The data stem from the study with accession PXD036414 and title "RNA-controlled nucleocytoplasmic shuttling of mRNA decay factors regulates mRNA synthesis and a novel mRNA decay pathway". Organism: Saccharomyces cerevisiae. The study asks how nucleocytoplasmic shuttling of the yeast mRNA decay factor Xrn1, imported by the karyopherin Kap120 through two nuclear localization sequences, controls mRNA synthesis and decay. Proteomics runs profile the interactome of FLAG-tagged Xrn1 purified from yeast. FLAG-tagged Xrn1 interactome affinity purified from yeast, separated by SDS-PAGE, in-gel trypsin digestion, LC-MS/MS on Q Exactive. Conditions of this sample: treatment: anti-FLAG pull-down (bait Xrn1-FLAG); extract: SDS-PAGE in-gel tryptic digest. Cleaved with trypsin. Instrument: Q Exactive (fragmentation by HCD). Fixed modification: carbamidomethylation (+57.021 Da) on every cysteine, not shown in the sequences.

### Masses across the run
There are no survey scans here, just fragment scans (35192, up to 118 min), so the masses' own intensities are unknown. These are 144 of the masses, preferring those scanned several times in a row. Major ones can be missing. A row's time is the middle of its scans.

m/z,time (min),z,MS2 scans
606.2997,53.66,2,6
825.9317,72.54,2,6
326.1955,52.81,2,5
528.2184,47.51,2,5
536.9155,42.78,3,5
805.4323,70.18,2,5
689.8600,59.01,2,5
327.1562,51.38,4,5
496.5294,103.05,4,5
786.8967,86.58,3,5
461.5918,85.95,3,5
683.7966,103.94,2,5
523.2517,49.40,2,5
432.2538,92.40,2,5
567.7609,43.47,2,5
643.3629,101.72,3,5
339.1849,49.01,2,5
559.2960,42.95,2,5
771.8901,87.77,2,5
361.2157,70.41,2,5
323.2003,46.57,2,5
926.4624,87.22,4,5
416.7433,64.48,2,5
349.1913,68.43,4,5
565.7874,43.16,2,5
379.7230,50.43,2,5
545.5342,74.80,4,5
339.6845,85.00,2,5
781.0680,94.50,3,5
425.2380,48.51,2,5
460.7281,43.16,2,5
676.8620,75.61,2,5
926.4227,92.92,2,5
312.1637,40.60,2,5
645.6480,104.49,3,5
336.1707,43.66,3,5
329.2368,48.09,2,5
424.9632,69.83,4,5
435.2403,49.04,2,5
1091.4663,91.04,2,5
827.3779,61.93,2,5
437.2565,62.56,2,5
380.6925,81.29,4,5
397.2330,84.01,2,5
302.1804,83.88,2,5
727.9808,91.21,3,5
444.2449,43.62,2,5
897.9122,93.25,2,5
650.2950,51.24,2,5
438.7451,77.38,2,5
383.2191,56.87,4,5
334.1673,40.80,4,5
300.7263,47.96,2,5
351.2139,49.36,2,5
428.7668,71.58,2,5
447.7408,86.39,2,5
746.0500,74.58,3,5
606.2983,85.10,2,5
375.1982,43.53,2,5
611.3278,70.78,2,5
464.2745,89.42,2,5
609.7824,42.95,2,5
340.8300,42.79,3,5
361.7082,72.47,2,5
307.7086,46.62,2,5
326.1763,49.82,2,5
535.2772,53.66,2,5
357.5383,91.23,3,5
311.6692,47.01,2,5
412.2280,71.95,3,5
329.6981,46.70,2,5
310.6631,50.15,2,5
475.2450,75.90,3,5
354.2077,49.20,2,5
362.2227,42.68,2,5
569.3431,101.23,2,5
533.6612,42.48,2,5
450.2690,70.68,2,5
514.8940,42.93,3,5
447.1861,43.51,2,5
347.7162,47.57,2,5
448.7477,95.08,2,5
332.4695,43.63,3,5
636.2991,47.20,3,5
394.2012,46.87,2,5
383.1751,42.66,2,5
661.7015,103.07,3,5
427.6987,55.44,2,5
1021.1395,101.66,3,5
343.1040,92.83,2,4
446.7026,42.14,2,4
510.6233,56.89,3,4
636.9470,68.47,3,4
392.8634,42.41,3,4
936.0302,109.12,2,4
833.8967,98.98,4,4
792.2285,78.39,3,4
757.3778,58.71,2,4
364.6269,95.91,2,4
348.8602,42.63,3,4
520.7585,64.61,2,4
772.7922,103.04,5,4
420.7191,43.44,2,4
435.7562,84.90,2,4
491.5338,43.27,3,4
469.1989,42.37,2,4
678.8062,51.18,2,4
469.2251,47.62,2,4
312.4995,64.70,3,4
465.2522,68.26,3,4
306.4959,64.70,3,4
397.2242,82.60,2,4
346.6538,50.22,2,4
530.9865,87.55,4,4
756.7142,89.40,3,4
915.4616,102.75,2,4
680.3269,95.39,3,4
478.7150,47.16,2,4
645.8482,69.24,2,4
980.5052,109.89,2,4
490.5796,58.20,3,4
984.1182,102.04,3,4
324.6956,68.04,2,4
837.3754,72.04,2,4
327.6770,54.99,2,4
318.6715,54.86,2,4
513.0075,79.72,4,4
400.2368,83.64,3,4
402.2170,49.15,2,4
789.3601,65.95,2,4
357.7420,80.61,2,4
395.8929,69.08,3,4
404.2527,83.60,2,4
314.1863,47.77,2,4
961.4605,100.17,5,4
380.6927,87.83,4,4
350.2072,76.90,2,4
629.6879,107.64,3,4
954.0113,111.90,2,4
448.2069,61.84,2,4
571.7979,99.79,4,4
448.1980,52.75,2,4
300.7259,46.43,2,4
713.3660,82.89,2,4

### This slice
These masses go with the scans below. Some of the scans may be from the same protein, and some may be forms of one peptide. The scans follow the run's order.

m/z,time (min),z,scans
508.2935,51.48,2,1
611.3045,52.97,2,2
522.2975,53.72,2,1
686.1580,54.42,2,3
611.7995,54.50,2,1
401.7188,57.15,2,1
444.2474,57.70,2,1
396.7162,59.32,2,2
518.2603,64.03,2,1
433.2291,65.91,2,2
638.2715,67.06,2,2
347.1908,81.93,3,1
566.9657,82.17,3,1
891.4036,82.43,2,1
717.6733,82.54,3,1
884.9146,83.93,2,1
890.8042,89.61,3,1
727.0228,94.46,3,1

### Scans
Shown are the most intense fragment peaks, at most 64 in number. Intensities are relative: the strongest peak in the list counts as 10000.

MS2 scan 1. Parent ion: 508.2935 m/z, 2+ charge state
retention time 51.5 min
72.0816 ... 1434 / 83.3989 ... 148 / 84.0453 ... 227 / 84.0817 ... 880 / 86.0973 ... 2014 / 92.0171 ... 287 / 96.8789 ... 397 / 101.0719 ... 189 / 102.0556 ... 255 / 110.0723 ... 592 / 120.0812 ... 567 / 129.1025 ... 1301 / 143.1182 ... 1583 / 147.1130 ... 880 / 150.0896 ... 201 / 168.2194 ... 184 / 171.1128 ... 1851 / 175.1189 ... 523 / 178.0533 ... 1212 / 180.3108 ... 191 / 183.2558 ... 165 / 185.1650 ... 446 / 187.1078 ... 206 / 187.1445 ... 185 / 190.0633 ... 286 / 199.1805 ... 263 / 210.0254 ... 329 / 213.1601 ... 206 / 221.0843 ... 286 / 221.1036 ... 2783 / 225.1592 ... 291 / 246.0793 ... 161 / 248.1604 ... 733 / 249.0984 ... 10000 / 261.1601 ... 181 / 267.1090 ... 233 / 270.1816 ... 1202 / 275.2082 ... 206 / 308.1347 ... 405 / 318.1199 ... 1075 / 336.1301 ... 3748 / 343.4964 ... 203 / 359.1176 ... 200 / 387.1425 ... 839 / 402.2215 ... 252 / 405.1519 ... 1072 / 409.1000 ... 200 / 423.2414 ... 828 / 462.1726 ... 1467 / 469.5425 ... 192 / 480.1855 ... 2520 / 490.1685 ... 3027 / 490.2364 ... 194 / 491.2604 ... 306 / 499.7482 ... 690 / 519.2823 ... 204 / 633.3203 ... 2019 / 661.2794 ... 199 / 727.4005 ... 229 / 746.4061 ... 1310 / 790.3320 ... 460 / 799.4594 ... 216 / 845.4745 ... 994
Annotated peaks: 147.11 y1, 275.21 y2, 519.28 y4, 633.32 y6, 746.41 y7, 845.47 y8, 423.24 y8²⁺, 171.11 b2, 270.18 b3, 129.10 y1-H2O, 143.12 a2, 359.12 internal-GGDE, 72.08 imm. V, 84.05 imm. E-H2O, 84.08 imm. K-NH3, 86.10 imm. L/I, 102.06 imm. E
Peptide: AVVLGGDEKK (prob. 99%)

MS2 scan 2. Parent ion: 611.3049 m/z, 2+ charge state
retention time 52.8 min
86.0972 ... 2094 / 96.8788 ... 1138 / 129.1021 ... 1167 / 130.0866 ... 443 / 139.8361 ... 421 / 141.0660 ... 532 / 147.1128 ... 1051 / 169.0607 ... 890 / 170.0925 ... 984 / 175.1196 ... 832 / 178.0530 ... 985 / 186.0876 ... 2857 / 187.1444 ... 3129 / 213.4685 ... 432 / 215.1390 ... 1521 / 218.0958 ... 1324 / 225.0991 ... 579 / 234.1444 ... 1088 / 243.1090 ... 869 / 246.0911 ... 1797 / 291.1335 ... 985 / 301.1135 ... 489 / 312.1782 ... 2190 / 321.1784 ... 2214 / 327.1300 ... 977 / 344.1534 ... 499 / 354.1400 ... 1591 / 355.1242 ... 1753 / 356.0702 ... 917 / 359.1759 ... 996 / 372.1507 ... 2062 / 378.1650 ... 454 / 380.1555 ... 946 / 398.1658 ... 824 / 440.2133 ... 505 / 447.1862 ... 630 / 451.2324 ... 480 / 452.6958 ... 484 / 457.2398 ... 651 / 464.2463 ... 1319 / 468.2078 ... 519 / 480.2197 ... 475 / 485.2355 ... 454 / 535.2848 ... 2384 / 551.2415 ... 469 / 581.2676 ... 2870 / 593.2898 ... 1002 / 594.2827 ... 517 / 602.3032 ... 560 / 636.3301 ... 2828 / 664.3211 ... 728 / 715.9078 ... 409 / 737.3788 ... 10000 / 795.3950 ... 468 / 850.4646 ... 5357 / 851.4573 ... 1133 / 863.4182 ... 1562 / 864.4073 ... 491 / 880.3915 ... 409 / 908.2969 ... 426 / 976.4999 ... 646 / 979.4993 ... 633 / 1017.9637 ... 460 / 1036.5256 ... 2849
Annotated peaks: 175.12 y1, 464.25 y4, 535.28 y5, 636.33 y6, 737.38 y7, 850.46 y8, 979.50 y9, 1036.53 y10, 186.09 b2, 243.11 b3, 372.15 b4, 485.24 b5, 169.06 b2-NH3, 225.10 b3-H2O, 354.14 b4-H2O, 355.12 b4-NH3, 468.21 b5-NH3, 344.15 a4, 457.24 a5, 602.30 prec-H2O²⁺, 187.14 internal-IT-CO, 215.14 internal-IT, 301.11 internal-NGE, 86.10 imm. L/I
Peptide: ANGEITTASTTR (prob. 90%)

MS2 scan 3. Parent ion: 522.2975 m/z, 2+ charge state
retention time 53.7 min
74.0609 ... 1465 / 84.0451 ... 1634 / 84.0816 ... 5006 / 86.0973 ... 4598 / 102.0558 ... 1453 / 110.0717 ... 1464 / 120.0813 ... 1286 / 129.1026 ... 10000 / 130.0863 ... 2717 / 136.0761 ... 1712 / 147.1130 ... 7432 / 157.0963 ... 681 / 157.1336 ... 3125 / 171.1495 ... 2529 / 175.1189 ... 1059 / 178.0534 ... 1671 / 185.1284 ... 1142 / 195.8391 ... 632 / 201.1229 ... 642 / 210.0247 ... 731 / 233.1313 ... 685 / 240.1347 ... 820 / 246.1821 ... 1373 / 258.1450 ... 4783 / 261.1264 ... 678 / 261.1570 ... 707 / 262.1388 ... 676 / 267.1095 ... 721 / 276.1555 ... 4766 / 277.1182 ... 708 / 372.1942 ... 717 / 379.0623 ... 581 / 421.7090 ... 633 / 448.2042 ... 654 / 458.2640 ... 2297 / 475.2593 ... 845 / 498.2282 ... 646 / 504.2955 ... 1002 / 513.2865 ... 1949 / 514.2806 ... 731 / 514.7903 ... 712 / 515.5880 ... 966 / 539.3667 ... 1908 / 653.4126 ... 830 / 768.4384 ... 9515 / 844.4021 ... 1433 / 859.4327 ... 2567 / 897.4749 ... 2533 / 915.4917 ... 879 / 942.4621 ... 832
Annotated peaks: 147.11 y1, 276.16 y2, 448.20 y4, 539.37 b5, 653.41 b7, 768.44 b8, 897.47 b9, 129.10 y1-H2O, 130.09 y1-NH3, 258.15 y2-H2O, 513.29 prec-H2O²⁺, 84.05 imm. E-H2O, 84.08 imm. K-NH3, 86.10 imm. L/I, 102.06 imm. E
Peptide: RAVVLGGDEK (prob. 99%)

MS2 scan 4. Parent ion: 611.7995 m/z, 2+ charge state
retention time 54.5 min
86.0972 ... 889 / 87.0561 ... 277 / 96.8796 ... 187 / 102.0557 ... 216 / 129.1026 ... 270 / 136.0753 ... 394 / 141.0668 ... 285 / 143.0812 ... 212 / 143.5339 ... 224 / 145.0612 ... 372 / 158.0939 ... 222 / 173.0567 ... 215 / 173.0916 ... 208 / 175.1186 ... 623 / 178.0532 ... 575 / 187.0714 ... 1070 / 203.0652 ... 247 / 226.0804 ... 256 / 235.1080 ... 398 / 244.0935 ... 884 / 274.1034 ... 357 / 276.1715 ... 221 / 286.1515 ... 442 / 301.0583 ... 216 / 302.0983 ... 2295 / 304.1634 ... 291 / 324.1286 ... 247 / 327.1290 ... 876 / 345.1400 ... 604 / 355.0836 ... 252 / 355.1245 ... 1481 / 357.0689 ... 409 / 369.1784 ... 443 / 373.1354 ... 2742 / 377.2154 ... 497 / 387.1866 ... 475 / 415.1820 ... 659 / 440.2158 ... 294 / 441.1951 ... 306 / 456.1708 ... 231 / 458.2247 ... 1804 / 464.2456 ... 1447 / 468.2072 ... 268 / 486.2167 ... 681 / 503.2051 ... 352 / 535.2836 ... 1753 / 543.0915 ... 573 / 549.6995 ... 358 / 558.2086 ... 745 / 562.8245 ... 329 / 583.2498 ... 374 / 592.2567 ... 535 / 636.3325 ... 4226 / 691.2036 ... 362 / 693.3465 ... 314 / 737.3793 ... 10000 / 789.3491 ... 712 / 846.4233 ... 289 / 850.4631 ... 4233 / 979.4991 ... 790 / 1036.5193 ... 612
Compared with scan 2, the neutral mass is about 0.99 Da heavier. Shared peaks include that scan's y1, y4, y5, y6, y7, y8, y9 and y10. Moved by the same mass: scan 2's b2 to 187.07, b3 to 244.09, b4 to 373.14, b5 to 486.22.
Annotated peaks: 175.12 y1, 276.17 y2, 377.22 y3, 464.25 y4, 535.28 y5, 636.33 y6, 737.38 y7, 850.46 y8, 979.50 y9, 1036.52 y10, 187.07 b2, 244.09 b3, 373.14 b4, 486.22 b5, 158.09 y1-NH3, 226.08 b3-H2O, 355.12 b4-H2O, 468.21 b5-H2O, 345.14 a4, 458.22 a5, 145.06 internal-N[+0.9840]G-CO, 173.06 internal-N[+0.9840]G, 173.09 internal-TA, 302.10 internal-N[+0.9840]GE, 415.18 internal-N[+0.9840]GEI, 86.10 imm. L/I, 102.06 imm. E
Peptide: AN[+0.9840]GEITTASTTR (prob. 99%)

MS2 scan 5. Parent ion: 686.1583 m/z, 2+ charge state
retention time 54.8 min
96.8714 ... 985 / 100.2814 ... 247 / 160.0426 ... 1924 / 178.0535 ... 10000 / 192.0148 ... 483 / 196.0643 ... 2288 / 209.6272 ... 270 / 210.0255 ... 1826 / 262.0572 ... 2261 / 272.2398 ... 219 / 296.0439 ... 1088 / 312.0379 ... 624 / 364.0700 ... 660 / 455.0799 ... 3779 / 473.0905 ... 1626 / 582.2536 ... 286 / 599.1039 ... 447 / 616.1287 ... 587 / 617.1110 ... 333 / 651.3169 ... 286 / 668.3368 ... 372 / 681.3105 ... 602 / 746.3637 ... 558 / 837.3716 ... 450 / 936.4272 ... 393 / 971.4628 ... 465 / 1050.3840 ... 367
Annotated peaks: none
Peptide: none found

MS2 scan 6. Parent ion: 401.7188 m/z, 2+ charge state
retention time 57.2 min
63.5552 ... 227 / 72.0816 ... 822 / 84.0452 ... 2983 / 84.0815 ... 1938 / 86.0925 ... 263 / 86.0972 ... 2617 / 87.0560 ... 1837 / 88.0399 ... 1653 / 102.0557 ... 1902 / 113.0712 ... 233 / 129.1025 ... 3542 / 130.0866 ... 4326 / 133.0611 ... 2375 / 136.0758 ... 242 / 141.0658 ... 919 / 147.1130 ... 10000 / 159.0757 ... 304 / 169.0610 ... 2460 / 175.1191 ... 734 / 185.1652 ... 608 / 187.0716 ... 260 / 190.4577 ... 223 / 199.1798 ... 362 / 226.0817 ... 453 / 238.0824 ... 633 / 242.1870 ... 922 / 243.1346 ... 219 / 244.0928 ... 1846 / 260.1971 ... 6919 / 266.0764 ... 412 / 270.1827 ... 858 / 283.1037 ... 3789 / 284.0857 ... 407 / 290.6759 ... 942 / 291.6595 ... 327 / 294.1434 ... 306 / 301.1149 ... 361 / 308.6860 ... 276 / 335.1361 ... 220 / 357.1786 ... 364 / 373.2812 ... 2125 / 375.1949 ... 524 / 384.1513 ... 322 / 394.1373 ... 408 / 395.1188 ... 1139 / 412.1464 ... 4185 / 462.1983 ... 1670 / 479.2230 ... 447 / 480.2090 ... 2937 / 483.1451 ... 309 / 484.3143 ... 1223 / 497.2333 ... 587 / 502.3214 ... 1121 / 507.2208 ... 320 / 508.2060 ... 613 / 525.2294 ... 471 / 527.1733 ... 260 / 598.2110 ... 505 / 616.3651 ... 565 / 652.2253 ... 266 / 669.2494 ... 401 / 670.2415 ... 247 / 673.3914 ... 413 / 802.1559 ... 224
Annotated peaks: 147.11 y1, 260.20 y2, 373.28 y3, 502.32 y4, 616.37 y5, 308.69 y5²⁺, 673.39 y6, 187.07 b2, 301.11 b3, 129.10 y1-H2O, 130.09 y1-NH3, 242.19 y2-H2O, 484.31 y4-H2O, 169.06 b2-H2O, 283.10 b3-H2O, 284.09 b3-NH3, 412.15 b4-H2O, 525.23 b5-H2O, 102.06 a1, 159.08 a2, 226.08 internal-NE-H2O, 243.13 internal-EI, 244.09 internal-NE, 357.18 internal-NEI, 84.05 imm. E-H2O, 84.08 imm. K-NH3, 86.10 imm. L/I, 87.06 imm. N
Peptide: EGNEILK (prob. 99%)

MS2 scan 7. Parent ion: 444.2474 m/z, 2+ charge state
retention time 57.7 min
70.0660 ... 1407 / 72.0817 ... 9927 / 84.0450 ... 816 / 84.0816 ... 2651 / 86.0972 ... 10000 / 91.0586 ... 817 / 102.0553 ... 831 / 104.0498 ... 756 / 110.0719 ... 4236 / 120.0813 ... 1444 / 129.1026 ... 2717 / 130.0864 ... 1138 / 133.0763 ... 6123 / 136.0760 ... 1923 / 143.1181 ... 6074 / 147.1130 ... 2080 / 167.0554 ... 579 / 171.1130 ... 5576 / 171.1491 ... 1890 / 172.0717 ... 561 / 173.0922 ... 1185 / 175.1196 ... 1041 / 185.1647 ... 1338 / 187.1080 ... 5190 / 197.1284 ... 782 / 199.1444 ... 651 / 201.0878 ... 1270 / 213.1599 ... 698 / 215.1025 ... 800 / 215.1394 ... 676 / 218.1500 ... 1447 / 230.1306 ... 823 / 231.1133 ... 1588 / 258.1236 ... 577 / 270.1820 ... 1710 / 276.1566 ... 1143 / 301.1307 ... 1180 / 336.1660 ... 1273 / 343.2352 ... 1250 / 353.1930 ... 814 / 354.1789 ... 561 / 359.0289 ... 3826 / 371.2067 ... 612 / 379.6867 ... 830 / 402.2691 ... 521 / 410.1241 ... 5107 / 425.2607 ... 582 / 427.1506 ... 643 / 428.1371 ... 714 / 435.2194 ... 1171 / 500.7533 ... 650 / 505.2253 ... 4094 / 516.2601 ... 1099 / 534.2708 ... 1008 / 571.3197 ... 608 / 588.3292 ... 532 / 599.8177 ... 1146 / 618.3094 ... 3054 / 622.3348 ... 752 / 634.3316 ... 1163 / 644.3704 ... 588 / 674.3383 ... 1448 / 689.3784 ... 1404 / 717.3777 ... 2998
Against scan 1, this peptide measures about 128.09 Da lighter. Recurring here: scan 1's b2, b3 and y1. Shifted by that mass: that scan's y6 to 505.23 (y5 here), y7 to 618.31 (y6 here), y8 to 717.38 (y7 here).
Annotated peaks: 147.11 y1, 276.16 y2, 505.23 y5, 618.31 y6, 717.38 y7, 171.11 b2, 270.18 b3, 129.10 y1-H2O, 130.09 y1-NH3, 143.12 a2, 72.08 imm. V, 84.05 imm. E-H2O, 84.08 imm. K-NH3, 86.10 imm. L/I, 102.06 imm. E
Peptide: AVVLGGDEK (prob. 95%)

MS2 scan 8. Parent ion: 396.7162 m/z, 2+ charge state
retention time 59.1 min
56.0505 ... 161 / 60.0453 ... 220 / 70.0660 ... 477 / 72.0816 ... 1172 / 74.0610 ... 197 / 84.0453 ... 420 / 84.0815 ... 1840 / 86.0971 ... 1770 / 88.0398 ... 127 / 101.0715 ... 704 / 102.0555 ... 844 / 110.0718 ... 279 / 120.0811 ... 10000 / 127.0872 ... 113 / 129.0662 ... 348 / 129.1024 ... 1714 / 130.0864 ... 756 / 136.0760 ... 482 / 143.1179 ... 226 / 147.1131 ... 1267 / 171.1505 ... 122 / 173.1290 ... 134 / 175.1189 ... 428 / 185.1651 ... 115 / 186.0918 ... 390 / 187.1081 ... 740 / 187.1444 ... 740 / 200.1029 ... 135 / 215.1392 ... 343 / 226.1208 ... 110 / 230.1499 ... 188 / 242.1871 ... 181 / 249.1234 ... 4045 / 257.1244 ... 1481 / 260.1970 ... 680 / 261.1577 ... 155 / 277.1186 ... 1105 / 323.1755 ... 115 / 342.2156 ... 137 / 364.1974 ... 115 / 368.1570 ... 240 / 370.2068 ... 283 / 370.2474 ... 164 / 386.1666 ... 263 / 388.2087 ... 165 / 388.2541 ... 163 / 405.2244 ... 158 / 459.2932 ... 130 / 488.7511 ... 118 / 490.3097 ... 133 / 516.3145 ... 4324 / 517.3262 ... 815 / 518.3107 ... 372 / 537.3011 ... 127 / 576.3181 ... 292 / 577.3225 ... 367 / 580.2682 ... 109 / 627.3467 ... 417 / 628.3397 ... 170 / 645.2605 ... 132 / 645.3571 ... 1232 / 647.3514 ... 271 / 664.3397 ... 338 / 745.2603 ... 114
Annotated peaks: 147.11 y1, 260.20 y2, 388.25 y3, 459.29 y4, 230.15 y4²⁺, 516.31 y5, 645.36 y6, 277.12 b2, 129.10 y1-H2O, 130.09 y1-NH3, 242.19 y2-H2O, 370.25 y3-H2O, 627.35 y6-H2O, 249.12 a2, 129.07 internal-GA, 200.10 internal-AQ, 257.12 internal-GAQ, 370.21 internal-GAQI, 386.17 internal-EGAQ, 84.05 imm. E-H2O, 84.08 imm. K-NH3, 86.10 imm. L/I, 101.07 imm. Q, 102.06 imm. E, 120.08 imm. F
Peptide: FEGAQIK (prob. 99%)

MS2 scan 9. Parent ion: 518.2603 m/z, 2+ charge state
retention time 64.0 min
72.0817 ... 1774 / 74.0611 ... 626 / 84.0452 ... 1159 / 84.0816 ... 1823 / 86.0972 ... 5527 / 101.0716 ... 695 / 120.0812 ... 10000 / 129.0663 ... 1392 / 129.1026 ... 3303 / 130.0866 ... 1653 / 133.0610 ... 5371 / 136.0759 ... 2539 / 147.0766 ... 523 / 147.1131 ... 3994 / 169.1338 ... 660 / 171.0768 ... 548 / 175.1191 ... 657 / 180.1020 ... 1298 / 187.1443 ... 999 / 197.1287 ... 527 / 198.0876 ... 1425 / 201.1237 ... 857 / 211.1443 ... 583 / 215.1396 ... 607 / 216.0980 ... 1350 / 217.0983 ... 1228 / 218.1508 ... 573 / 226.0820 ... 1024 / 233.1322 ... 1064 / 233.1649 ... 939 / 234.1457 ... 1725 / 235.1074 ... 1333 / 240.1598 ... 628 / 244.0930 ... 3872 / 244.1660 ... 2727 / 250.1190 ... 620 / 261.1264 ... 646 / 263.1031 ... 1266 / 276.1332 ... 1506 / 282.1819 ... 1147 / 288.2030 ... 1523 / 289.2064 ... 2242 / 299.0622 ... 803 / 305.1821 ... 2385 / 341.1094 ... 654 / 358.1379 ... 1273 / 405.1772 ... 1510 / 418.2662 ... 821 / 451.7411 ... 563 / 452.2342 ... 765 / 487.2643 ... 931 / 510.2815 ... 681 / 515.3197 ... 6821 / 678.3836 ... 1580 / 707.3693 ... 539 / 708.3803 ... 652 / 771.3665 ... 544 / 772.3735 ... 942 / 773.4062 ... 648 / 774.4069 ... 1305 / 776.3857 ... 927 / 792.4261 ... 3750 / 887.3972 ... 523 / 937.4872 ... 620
Annotated peaks: 147.11 y1, 234.15 y2, 305.18 y3, 418.27 y4, 515.32 y5, 678.38 y6, 792.43 y7, 244.09 b2, 358.14 b3, 129.10 y1-H2O, 130.09 y1-NH3, 201.12 y4-NH3²⁺, 451.74 y8-H2O²⁺, 452.23 y8-NH3²⁺, 226.08 b2-H2O, 341.11 b3-NH3, 216.10 a2, 211.14 internal-PL, 261.13 internal-YP, 282.18 internal-PLA, 84.05 imm. Q-NH3, 84.08 imm. K-NH3, 86.10 imm. L/I, 101.07 imm. Q, 136.08 imm. Y
Peptide: N[+0.9840]QNYPLASK (prob. 80%); or NQ[+0.9840]NYPLASK (prob. 20%)

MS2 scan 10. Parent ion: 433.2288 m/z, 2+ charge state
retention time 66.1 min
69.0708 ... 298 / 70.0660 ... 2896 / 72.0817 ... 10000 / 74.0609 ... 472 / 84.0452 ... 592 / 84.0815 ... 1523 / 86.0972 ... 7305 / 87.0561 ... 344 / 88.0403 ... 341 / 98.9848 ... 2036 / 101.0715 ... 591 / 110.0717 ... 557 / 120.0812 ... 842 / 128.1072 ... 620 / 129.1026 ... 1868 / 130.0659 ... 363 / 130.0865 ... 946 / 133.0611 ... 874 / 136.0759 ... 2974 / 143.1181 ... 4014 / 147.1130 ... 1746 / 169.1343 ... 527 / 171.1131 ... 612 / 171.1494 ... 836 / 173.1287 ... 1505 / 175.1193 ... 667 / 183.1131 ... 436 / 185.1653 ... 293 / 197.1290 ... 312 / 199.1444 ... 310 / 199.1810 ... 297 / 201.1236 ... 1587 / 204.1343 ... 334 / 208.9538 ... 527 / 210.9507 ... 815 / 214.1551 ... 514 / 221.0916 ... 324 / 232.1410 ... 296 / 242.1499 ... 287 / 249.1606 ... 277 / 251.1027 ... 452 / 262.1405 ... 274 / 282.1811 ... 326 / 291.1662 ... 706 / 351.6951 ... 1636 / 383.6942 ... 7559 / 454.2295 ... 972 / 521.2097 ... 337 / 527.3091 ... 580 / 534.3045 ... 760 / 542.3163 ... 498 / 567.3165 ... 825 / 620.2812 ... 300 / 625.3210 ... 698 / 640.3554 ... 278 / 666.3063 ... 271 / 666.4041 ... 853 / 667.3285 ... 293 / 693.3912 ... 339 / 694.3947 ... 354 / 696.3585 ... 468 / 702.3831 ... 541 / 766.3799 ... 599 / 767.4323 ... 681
Annotated peaks: 147.11 y1, 766.38 y6, 383.69 y6²⁺, 197.13 b2, 620.28 b5, 129.10 y1-H2O, 130.09 y1-NH3, 702.38 y6-CH4SO, 351.70 y6-CH4SO²⁺, 169.13 a2, 521.21 internal-PM[+15.9949]EF, 70.07 imm. P, 72.08 imm. V, 84.05 imm. E-H2O, 84.08 imm. K-NH3, 120.08 imm. F
Peptide: VPM[+15.9949]EFVK (prob. 95%)
Another precursor seems to contribute: VTVLYSGK (2+, m/z 433.75): 201.12 b2, 204.13 y2, 291.17 y3, 454.23 y4, 567.32 y5, 767.43 y7

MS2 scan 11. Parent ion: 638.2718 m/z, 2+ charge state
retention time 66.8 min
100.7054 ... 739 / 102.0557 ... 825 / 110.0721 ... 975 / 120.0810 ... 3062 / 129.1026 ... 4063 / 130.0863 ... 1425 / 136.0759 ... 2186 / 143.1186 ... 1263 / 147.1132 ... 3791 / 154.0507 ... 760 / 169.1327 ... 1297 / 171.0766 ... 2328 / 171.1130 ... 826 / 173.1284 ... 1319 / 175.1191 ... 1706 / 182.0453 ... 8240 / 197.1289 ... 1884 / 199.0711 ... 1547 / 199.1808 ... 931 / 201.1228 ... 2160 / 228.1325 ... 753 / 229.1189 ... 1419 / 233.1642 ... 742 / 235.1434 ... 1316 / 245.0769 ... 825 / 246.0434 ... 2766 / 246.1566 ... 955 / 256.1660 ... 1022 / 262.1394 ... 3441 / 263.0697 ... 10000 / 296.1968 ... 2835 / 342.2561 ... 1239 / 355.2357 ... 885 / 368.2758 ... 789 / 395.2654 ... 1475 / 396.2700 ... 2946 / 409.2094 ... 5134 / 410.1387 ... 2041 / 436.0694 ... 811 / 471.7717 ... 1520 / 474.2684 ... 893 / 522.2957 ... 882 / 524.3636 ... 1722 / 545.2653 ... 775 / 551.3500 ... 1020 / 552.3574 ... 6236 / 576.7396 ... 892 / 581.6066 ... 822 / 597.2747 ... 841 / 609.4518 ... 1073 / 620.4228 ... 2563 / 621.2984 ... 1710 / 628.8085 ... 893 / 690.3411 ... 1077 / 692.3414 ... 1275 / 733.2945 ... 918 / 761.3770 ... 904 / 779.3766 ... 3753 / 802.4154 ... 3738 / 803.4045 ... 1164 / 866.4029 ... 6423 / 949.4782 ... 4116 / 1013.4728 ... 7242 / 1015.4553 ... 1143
Annotated peaks: 175.12 y1, 246.16 y2, 474.27 y4, 621.30 y5, 692.34 y6, 779.38 y7, 866.40 y8, 1013.47 y9, 263.07 b2, 410.14 b3, 949.48 y9-CH4SO, 199.07 b2-CH4SO, 102.06 imm. E, 120.08 imm. F
Peptide: DM[+15.9949]FSSAM[+15.9949]EVAR (prob. 99%)

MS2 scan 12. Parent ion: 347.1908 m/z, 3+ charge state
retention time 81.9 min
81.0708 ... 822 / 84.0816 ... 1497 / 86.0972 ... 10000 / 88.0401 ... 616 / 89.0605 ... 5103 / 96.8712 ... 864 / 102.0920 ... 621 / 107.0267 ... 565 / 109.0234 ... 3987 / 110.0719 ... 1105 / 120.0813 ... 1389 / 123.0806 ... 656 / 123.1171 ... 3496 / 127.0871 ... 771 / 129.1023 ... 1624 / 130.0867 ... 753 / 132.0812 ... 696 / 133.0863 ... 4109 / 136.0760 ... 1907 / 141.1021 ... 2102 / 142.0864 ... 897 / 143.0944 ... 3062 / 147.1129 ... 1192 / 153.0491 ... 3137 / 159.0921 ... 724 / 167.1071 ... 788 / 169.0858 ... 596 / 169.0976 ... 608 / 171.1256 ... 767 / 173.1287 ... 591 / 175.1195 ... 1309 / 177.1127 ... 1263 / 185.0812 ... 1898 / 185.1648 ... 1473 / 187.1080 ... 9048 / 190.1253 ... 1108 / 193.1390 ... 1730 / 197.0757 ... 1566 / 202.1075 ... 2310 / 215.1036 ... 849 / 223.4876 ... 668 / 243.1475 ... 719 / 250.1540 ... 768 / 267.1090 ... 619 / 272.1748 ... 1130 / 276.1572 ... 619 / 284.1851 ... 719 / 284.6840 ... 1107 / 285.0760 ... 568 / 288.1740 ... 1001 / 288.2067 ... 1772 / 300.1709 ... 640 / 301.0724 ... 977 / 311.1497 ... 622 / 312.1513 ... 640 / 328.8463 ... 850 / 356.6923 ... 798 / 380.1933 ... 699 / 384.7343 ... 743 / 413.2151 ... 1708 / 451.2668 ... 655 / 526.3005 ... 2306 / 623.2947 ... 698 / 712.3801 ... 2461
Annotated peaks: 147.11 y1, 276.16 y2, 413.22 y3, 526.30 y4, 712.38 y5, 356.69 y5²⁺, 215.10 b2, 129.10 y1-H2O, 130.09 y1-NH3, 88.04 a1, 187.11 a2, 380.19 internal-LHE, 84.08 imm. K-NH3, 86.10 imm. L/I, 110.07 imm. H, 159.09 imm. W
Peptide: DVIWLHEK (prob. 99%)

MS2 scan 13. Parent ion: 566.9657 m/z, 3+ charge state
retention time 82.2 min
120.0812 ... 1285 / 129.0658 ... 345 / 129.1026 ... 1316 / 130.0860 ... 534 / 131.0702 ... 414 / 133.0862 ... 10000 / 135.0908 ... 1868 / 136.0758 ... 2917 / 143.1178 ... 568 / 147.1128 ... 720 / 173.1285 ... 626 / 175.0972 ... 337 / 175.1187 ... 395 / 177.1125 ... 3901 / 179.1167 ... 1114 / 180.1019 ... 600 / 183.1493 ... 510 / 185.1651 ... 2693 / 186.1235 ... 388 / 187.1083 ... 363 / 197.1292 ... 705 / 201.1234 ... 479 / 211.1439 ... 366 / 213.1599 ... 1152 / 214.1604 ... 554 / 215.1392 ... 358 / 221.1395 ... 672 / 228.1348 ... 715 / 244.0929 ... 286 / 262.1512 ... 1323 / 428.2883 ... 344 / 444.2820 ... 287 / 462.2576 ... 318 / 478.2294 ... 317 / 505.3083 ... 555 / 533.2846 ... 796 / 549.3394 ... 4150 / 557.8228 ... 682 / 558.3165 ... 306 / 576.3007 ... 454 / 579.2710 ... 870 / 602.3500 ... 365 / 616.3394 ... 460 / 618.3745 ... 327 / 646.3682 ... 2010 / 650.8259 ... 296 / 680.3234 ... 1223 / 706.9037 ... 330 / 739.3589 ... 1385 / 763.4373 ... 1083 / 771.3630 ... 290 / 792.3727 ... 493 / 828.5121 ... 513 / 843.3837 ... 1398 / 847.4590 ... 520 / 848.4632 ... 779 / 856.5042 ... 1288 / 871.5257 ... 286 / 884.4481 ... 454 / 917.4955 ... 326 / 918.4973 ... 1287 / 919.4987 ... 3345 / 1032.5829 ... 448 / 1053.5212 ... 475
Annotated peaks: 175.12 y1, 262.15 y2, 478.23 y4, 579.27 y5, 680.32 y6, 843.38 y7, 1053.52 y9, 533.28 b4, 646.37 b5, 856.50 b7, 618.37 a5, 828.51 a7, 576.30 internal-PIYTT, 120.08 imm. F, 136.08 imm. Y
Peptide: RFQTLPIYTTTDSR (prob. 99%)

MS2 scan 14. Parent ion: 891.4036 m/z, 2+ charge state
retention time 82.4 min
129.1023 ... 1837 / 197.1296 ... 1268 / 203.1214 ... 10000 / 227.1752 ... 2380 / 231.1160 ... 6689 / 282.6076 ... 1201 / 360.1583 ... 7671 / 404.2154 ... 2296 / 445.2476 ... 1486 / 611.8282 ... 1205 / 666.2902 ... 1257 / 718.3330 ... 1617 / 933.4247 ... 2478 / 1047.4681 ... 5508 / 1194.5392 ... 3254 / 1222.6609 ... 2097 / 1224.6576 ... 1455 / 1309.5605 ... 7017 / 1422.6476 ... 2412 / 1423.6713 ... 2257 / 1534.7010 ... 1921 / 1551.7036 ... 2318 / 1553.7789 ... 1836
Annotated peaks: 404.22 y4, 718.33 y7, 933.42 y9, 1047.47 y10, 1194.54 y11, 1309.56 y12, 1422.65 y13, 1551.70 y14, 231.12 b2, 360.16 b3, 129.10 y1-H2O, 203.12 a2
Peptide: MVEIDFNNTGEQGAEK (prob. 99%)

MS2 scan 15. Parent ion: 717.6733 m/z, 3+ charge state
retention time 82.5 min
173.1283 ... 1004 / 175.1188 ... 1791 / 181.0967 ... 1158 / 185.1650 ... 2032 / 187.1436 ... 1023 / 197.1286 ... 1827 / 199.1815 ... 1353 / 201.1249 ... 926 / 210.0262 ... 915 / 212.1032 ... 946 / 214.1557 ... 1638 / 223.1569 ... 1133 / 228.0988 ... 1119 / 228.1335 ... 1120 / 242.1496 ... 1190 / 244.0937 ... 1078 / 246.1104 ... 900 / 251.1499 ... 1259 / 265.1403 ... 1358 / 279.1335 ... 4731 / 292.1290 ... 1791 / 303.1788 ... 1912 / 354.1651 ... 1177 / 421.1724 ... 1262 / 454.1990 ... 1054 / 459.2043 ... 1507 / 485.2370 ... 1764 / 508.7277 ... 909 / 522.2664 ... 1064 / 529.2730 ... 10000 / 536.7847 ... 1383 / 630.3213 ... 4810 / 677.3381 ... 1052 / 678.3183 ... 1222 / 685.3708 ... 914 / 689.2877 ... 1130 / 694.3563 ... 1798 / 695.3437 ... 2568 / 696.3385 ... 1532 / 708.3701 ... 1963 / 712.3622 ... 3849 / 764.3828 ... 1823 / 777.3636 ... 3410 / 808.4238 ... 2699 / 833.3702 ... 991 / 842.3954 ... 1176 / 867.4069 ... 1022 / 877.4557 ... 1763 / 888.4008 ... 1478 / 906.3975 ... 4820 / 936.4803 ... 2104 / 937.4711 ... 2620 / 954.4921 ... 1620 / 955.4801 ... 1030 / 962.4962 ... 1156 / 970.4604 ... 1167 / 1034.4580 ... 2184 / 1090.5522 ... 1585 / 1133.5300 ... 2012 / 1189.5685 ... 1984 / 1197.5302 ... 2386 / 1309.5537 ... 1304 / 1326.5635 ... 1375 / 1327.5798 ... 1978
Annotated peaks: 175.12 y1, 303.18 y2, 529.27 y4, 265.14 y4²⁺, 630.32 y5, 777.36 y6, 906.40 y7, 1034.46 y8, 1197.53 y9, 1326.56 y10, 242.15 b2, 712.36 b6, 954.49 b8, 842.40 y7-CH4SO, 970.46 y8-CH4SO, 508.73 y8-H2O²⁺, 1133.53 y9-CH4SO, 354.17 b3-NH3, 694.36 b6-H2O, 695.34 b6-NH3, 808.42 b7-NH3, 936.48 b8-H2O, 937.47 b8-NH3, 214.16 a2, 696.34 prec-CH4SO³⁺, 228.13 internal-IN, 292.13 internal-YQ, 421.17 internal-EYQ
Peptide: QLEINNIEYQEM[+15.9949]TPEQR (prob. 99%)

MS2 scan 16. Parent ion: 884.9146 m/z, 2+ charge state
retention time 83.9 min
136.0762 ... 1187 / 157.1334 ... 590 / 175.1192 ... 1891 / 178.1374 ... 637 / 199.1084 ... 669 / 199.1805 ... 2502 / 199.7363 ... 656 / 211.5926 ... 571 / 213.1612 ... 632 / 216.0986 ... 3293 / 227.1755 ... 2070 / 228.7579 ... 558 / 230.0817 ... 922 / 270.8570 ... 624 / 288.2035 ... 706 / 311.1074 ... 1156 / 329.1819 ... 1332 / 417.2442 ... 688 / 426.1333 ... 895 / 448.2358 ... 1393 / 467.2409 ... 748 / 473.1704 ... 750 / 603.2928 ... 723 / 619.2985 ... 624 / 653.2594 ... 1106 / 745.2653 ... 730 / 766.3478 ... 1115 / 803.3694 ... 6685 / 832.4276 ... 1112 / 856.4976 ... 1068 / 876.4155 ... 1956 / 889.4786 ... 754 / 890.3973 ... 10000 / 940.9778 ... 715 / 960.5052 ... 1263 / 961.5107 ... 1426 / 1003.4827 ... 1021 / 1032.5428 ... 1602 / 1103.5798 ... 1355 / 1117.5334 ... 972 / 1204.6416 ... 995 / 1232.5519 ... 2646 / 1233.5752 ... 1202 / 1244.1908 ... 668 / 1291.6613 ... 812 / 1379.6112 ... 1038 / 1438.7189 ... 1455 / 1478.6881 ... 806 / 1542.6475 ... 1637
Annotated peaks: 175.12 y1, 288.20 y2, 448.24 y3, 803.37 y6, 890.40 y7, 1003.48 y8, 1117.53 y9, 1232.55 y10, 1379.61 y11, 1542.65 y12, 227.18 b2, 766.35 b6, 199.18 a2, 876.42 prec-NH3²⁺, 311.11 internal-YM[+15.9949], 426.13 internal-YM[+15.9949]D, 136.08 imm. Y
Peptide: LIYM[+15.9949]DNISPEECIR (prob. 99%)

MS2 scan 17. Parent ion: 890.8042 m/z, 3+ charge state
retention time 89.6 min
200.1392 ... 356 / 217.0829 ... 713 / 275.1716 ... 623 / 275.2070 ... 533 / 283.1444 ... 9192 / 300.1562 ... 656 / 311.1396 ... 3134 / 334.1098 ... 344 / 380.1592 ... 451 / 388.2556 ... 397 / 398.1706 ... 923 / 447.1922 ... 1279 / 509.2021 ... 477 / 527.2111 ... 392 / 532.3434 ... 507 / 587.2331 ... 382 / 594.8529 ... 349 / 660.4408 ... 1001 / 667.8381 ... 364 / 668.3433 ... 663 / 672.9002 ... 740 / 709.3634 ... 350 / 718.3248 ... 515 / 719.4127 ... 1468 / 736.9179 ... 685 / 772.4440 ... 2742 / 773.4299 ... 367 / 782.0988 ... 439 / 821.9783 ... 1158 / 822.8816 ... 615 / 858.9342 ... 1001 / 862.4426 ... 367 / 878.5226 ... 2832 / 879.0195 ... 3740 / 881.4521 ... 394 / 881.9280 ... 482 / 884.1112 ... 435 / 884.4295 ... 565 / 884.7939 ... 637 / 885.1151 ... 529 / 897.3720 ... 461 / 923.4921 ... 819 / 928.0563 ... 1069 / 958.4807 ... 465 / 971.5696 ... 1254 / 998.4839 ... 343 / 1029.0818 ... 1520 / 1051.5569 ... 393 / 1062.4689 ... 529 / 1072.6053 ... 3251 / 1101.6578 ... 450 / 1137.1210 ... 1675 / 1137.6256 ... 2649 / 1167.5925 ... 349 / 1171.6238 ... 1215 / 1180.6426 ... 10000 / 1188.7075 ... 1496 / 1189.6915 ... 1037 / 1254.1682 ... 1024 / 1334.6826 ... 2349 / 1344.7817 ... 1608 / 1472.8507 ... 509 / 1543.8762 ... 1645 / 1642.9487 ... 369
Annotated peaks: 275.21 y2, 532.34 y5, 660.44 y6, 1101.66 y11, 1188.71 y12, 594.85 y12²⁺, 1344.78 y14, 672.90 y14²⁺, 1472.85 y15, 736.92 y15²⁺, 1543.88 y16, 772.44 y16²⁺, 1642.95 y17, 821.98 y17²⁺, 878.52 y18²⁺, 928.06 y19²⁺, 971.57 y20²⁺, 1029.08 y21²⁺, 1072.61 y22²⁺, 1137.12 y23²⁺, 1180.64 y24²⁺, 1254.17 y25²⁺, 311.14 b2, 398.17 b3, 527.21 b4, 1171.62 y24-H2O²⁺, 380.16 b3-H2O, 509.20 b4-H2O, 897.37 b8-H2O, 283.14 a2, 884.79 prec-H2O³⁺, 885.12 prec-NH3³⁺, 217.08 internal-SE, 879.02 y18²⁺ M+1, 1137.63 y23²⁺ M+1
Peptide: YFSESDSVLVAQGVSGAVVDKGSIKK (prob. 99%)

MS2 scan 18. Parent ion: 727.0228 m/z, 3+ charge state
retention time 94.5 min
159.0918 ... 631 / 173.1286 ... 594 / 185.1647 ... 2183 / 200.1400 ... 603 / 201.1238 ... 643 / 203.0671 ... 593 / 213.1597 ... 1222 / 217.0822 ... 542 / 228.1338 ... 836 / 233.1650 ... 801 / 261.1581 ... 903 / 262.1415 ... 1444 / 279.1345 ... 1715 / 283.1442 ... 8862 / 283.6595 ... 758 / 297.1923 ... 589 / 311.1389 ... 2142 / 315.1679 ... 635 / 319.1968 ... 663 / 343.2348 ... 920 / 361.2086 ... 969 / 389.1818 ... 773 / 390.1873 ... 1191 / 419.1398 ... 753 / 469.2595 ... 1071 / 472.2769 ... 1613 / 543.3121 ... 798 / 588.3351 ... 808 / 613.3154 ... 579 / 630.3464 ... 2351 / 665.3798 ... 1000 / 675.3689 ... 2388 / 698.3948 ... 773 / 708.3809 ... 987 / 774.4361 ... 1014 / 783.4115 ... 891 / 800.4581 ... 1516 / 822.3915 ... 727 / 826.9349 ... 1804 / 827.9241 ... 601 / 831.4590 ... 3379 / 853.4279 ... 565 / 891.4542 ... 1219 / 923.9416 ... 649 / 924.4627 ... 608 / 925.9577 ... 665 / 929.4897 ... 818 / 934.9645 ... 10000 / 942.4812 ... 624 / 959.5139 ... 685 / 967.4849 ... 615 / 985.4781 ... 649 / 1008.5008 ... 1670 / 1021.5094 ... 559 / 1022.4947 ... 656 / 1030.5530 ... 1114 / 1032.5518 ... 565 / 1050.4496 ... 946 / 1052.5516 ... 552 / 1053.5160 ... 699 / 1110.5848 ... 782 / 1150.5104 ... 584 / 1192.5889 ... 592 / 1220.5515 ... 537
Compared with scan 17, this peptide measures about 491.34 Da lighter. Shared peaks include that scan's b2. Moved by the same mass, divided by the ion's charge: that scan's y21²⁺ to 783.41 (y16²⁺ here), y22²⁺ to 826.93 (y17²⁺ here), y23²⁺ to 891.45 (y18²⁺ here), y24²⁺ to 934.96 (y19²⁺ here), y25²⁺ to 1008.50 (y20²⁺ here).
Annotated peaks: 262.14 y2, 361.21 y3, 588.34 y6, 675.37 y7, 774.44 y8, 831.46 y9, 959.51 y10, 1030.55 y11, 783.41 y16²⁺, 826.93 y17²⁺, 891.45 y18²⁺, 934.96 y19²⁺, 1008.50 y20²⁺, 311.14 b2, 1050.45 b9, 1220.55 b11, 942.48 y10-NH3, 925.96 y19-H2O²⁺, 283.14 a2, 185.16 internal-VL-CO, 213.16 internal-VL, 217.08 internal-SE, 228.13 internal-GAV, 315.17 internal-VSGA
Peptide: YFSESDSVLVAQGVSGAVVDK plus a sodium ion in place of a proton (+21.982 Da), site not determined (prob. 90%)

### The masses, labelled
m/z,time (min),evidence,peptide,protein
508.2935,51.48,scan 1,AVVLGGDEKK,BMS1
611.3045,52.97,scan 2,ANGEITTASTTR,BMS1
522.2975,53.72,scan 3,RAVVLGGDEK,BMS1
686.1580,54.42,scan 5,unassigned,-
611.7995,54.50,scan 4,AN[+0.9840]GEITTASTTR,BMS1
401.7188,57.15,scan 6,EGNEILK,IMD3 (or a close relative)
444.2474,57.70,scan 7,AVVLGGDEK,BMS1
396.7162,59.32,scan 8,FEGAQIK,BMS1
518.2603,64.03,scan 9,N[+0.9840]QNYPLASK (site uncertain),IMD3 (or a close relative)
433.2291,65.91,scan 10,VPM[+15.9949]EFVK,BMS1
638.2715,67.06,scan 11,DM[+15.9949]FSSAM[+15.9949]EVAR,BMS1
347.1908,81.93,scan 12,DVIWLHEK,VMA13
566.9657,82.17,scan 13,RFQTLPIYTTTDSR,BMS1
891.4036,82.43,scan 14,MVEIDFNNTGEQGAEK,BMS1
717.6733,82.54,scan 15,QLEINNIEYQEM[+15.9949]TPEQR,BMS1
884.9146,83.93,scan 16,LIYM[+15.9949]DNISPEECIR,BMS1
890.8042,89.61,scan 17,YFSESDSVLVAQGVSGAVVDKGSIKK,IMD3 (or a close relative)
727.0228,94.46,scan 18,YFSESDSVLVAQGVSGAVVDK + a sodium ion in place of a proton (+21.982 Da) (site open),IMD3 (or a close relative)

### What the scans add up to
- Scans 1, 2, 3, 4, 7, 8, 10, 11, 13, 14, 15 and 16: 11 peptides of Ribosome biogenesis protein BMS1 (BMS1, Q08965). These scans cover residues 331-342, 496-511, 552-565, 761-777, 796-802, 853-866, 950-967 and 1098-1108 of its 1183 residues.
- Scans 6, 9, 17 and 18: 4 peptides of Inosine-5'-monophosphate dehydrogenase 3 (IMD3, P50095). These scans cover residues 199-205, 233-241 and 438-463 of its 523 residues. Each could also come from a close relative.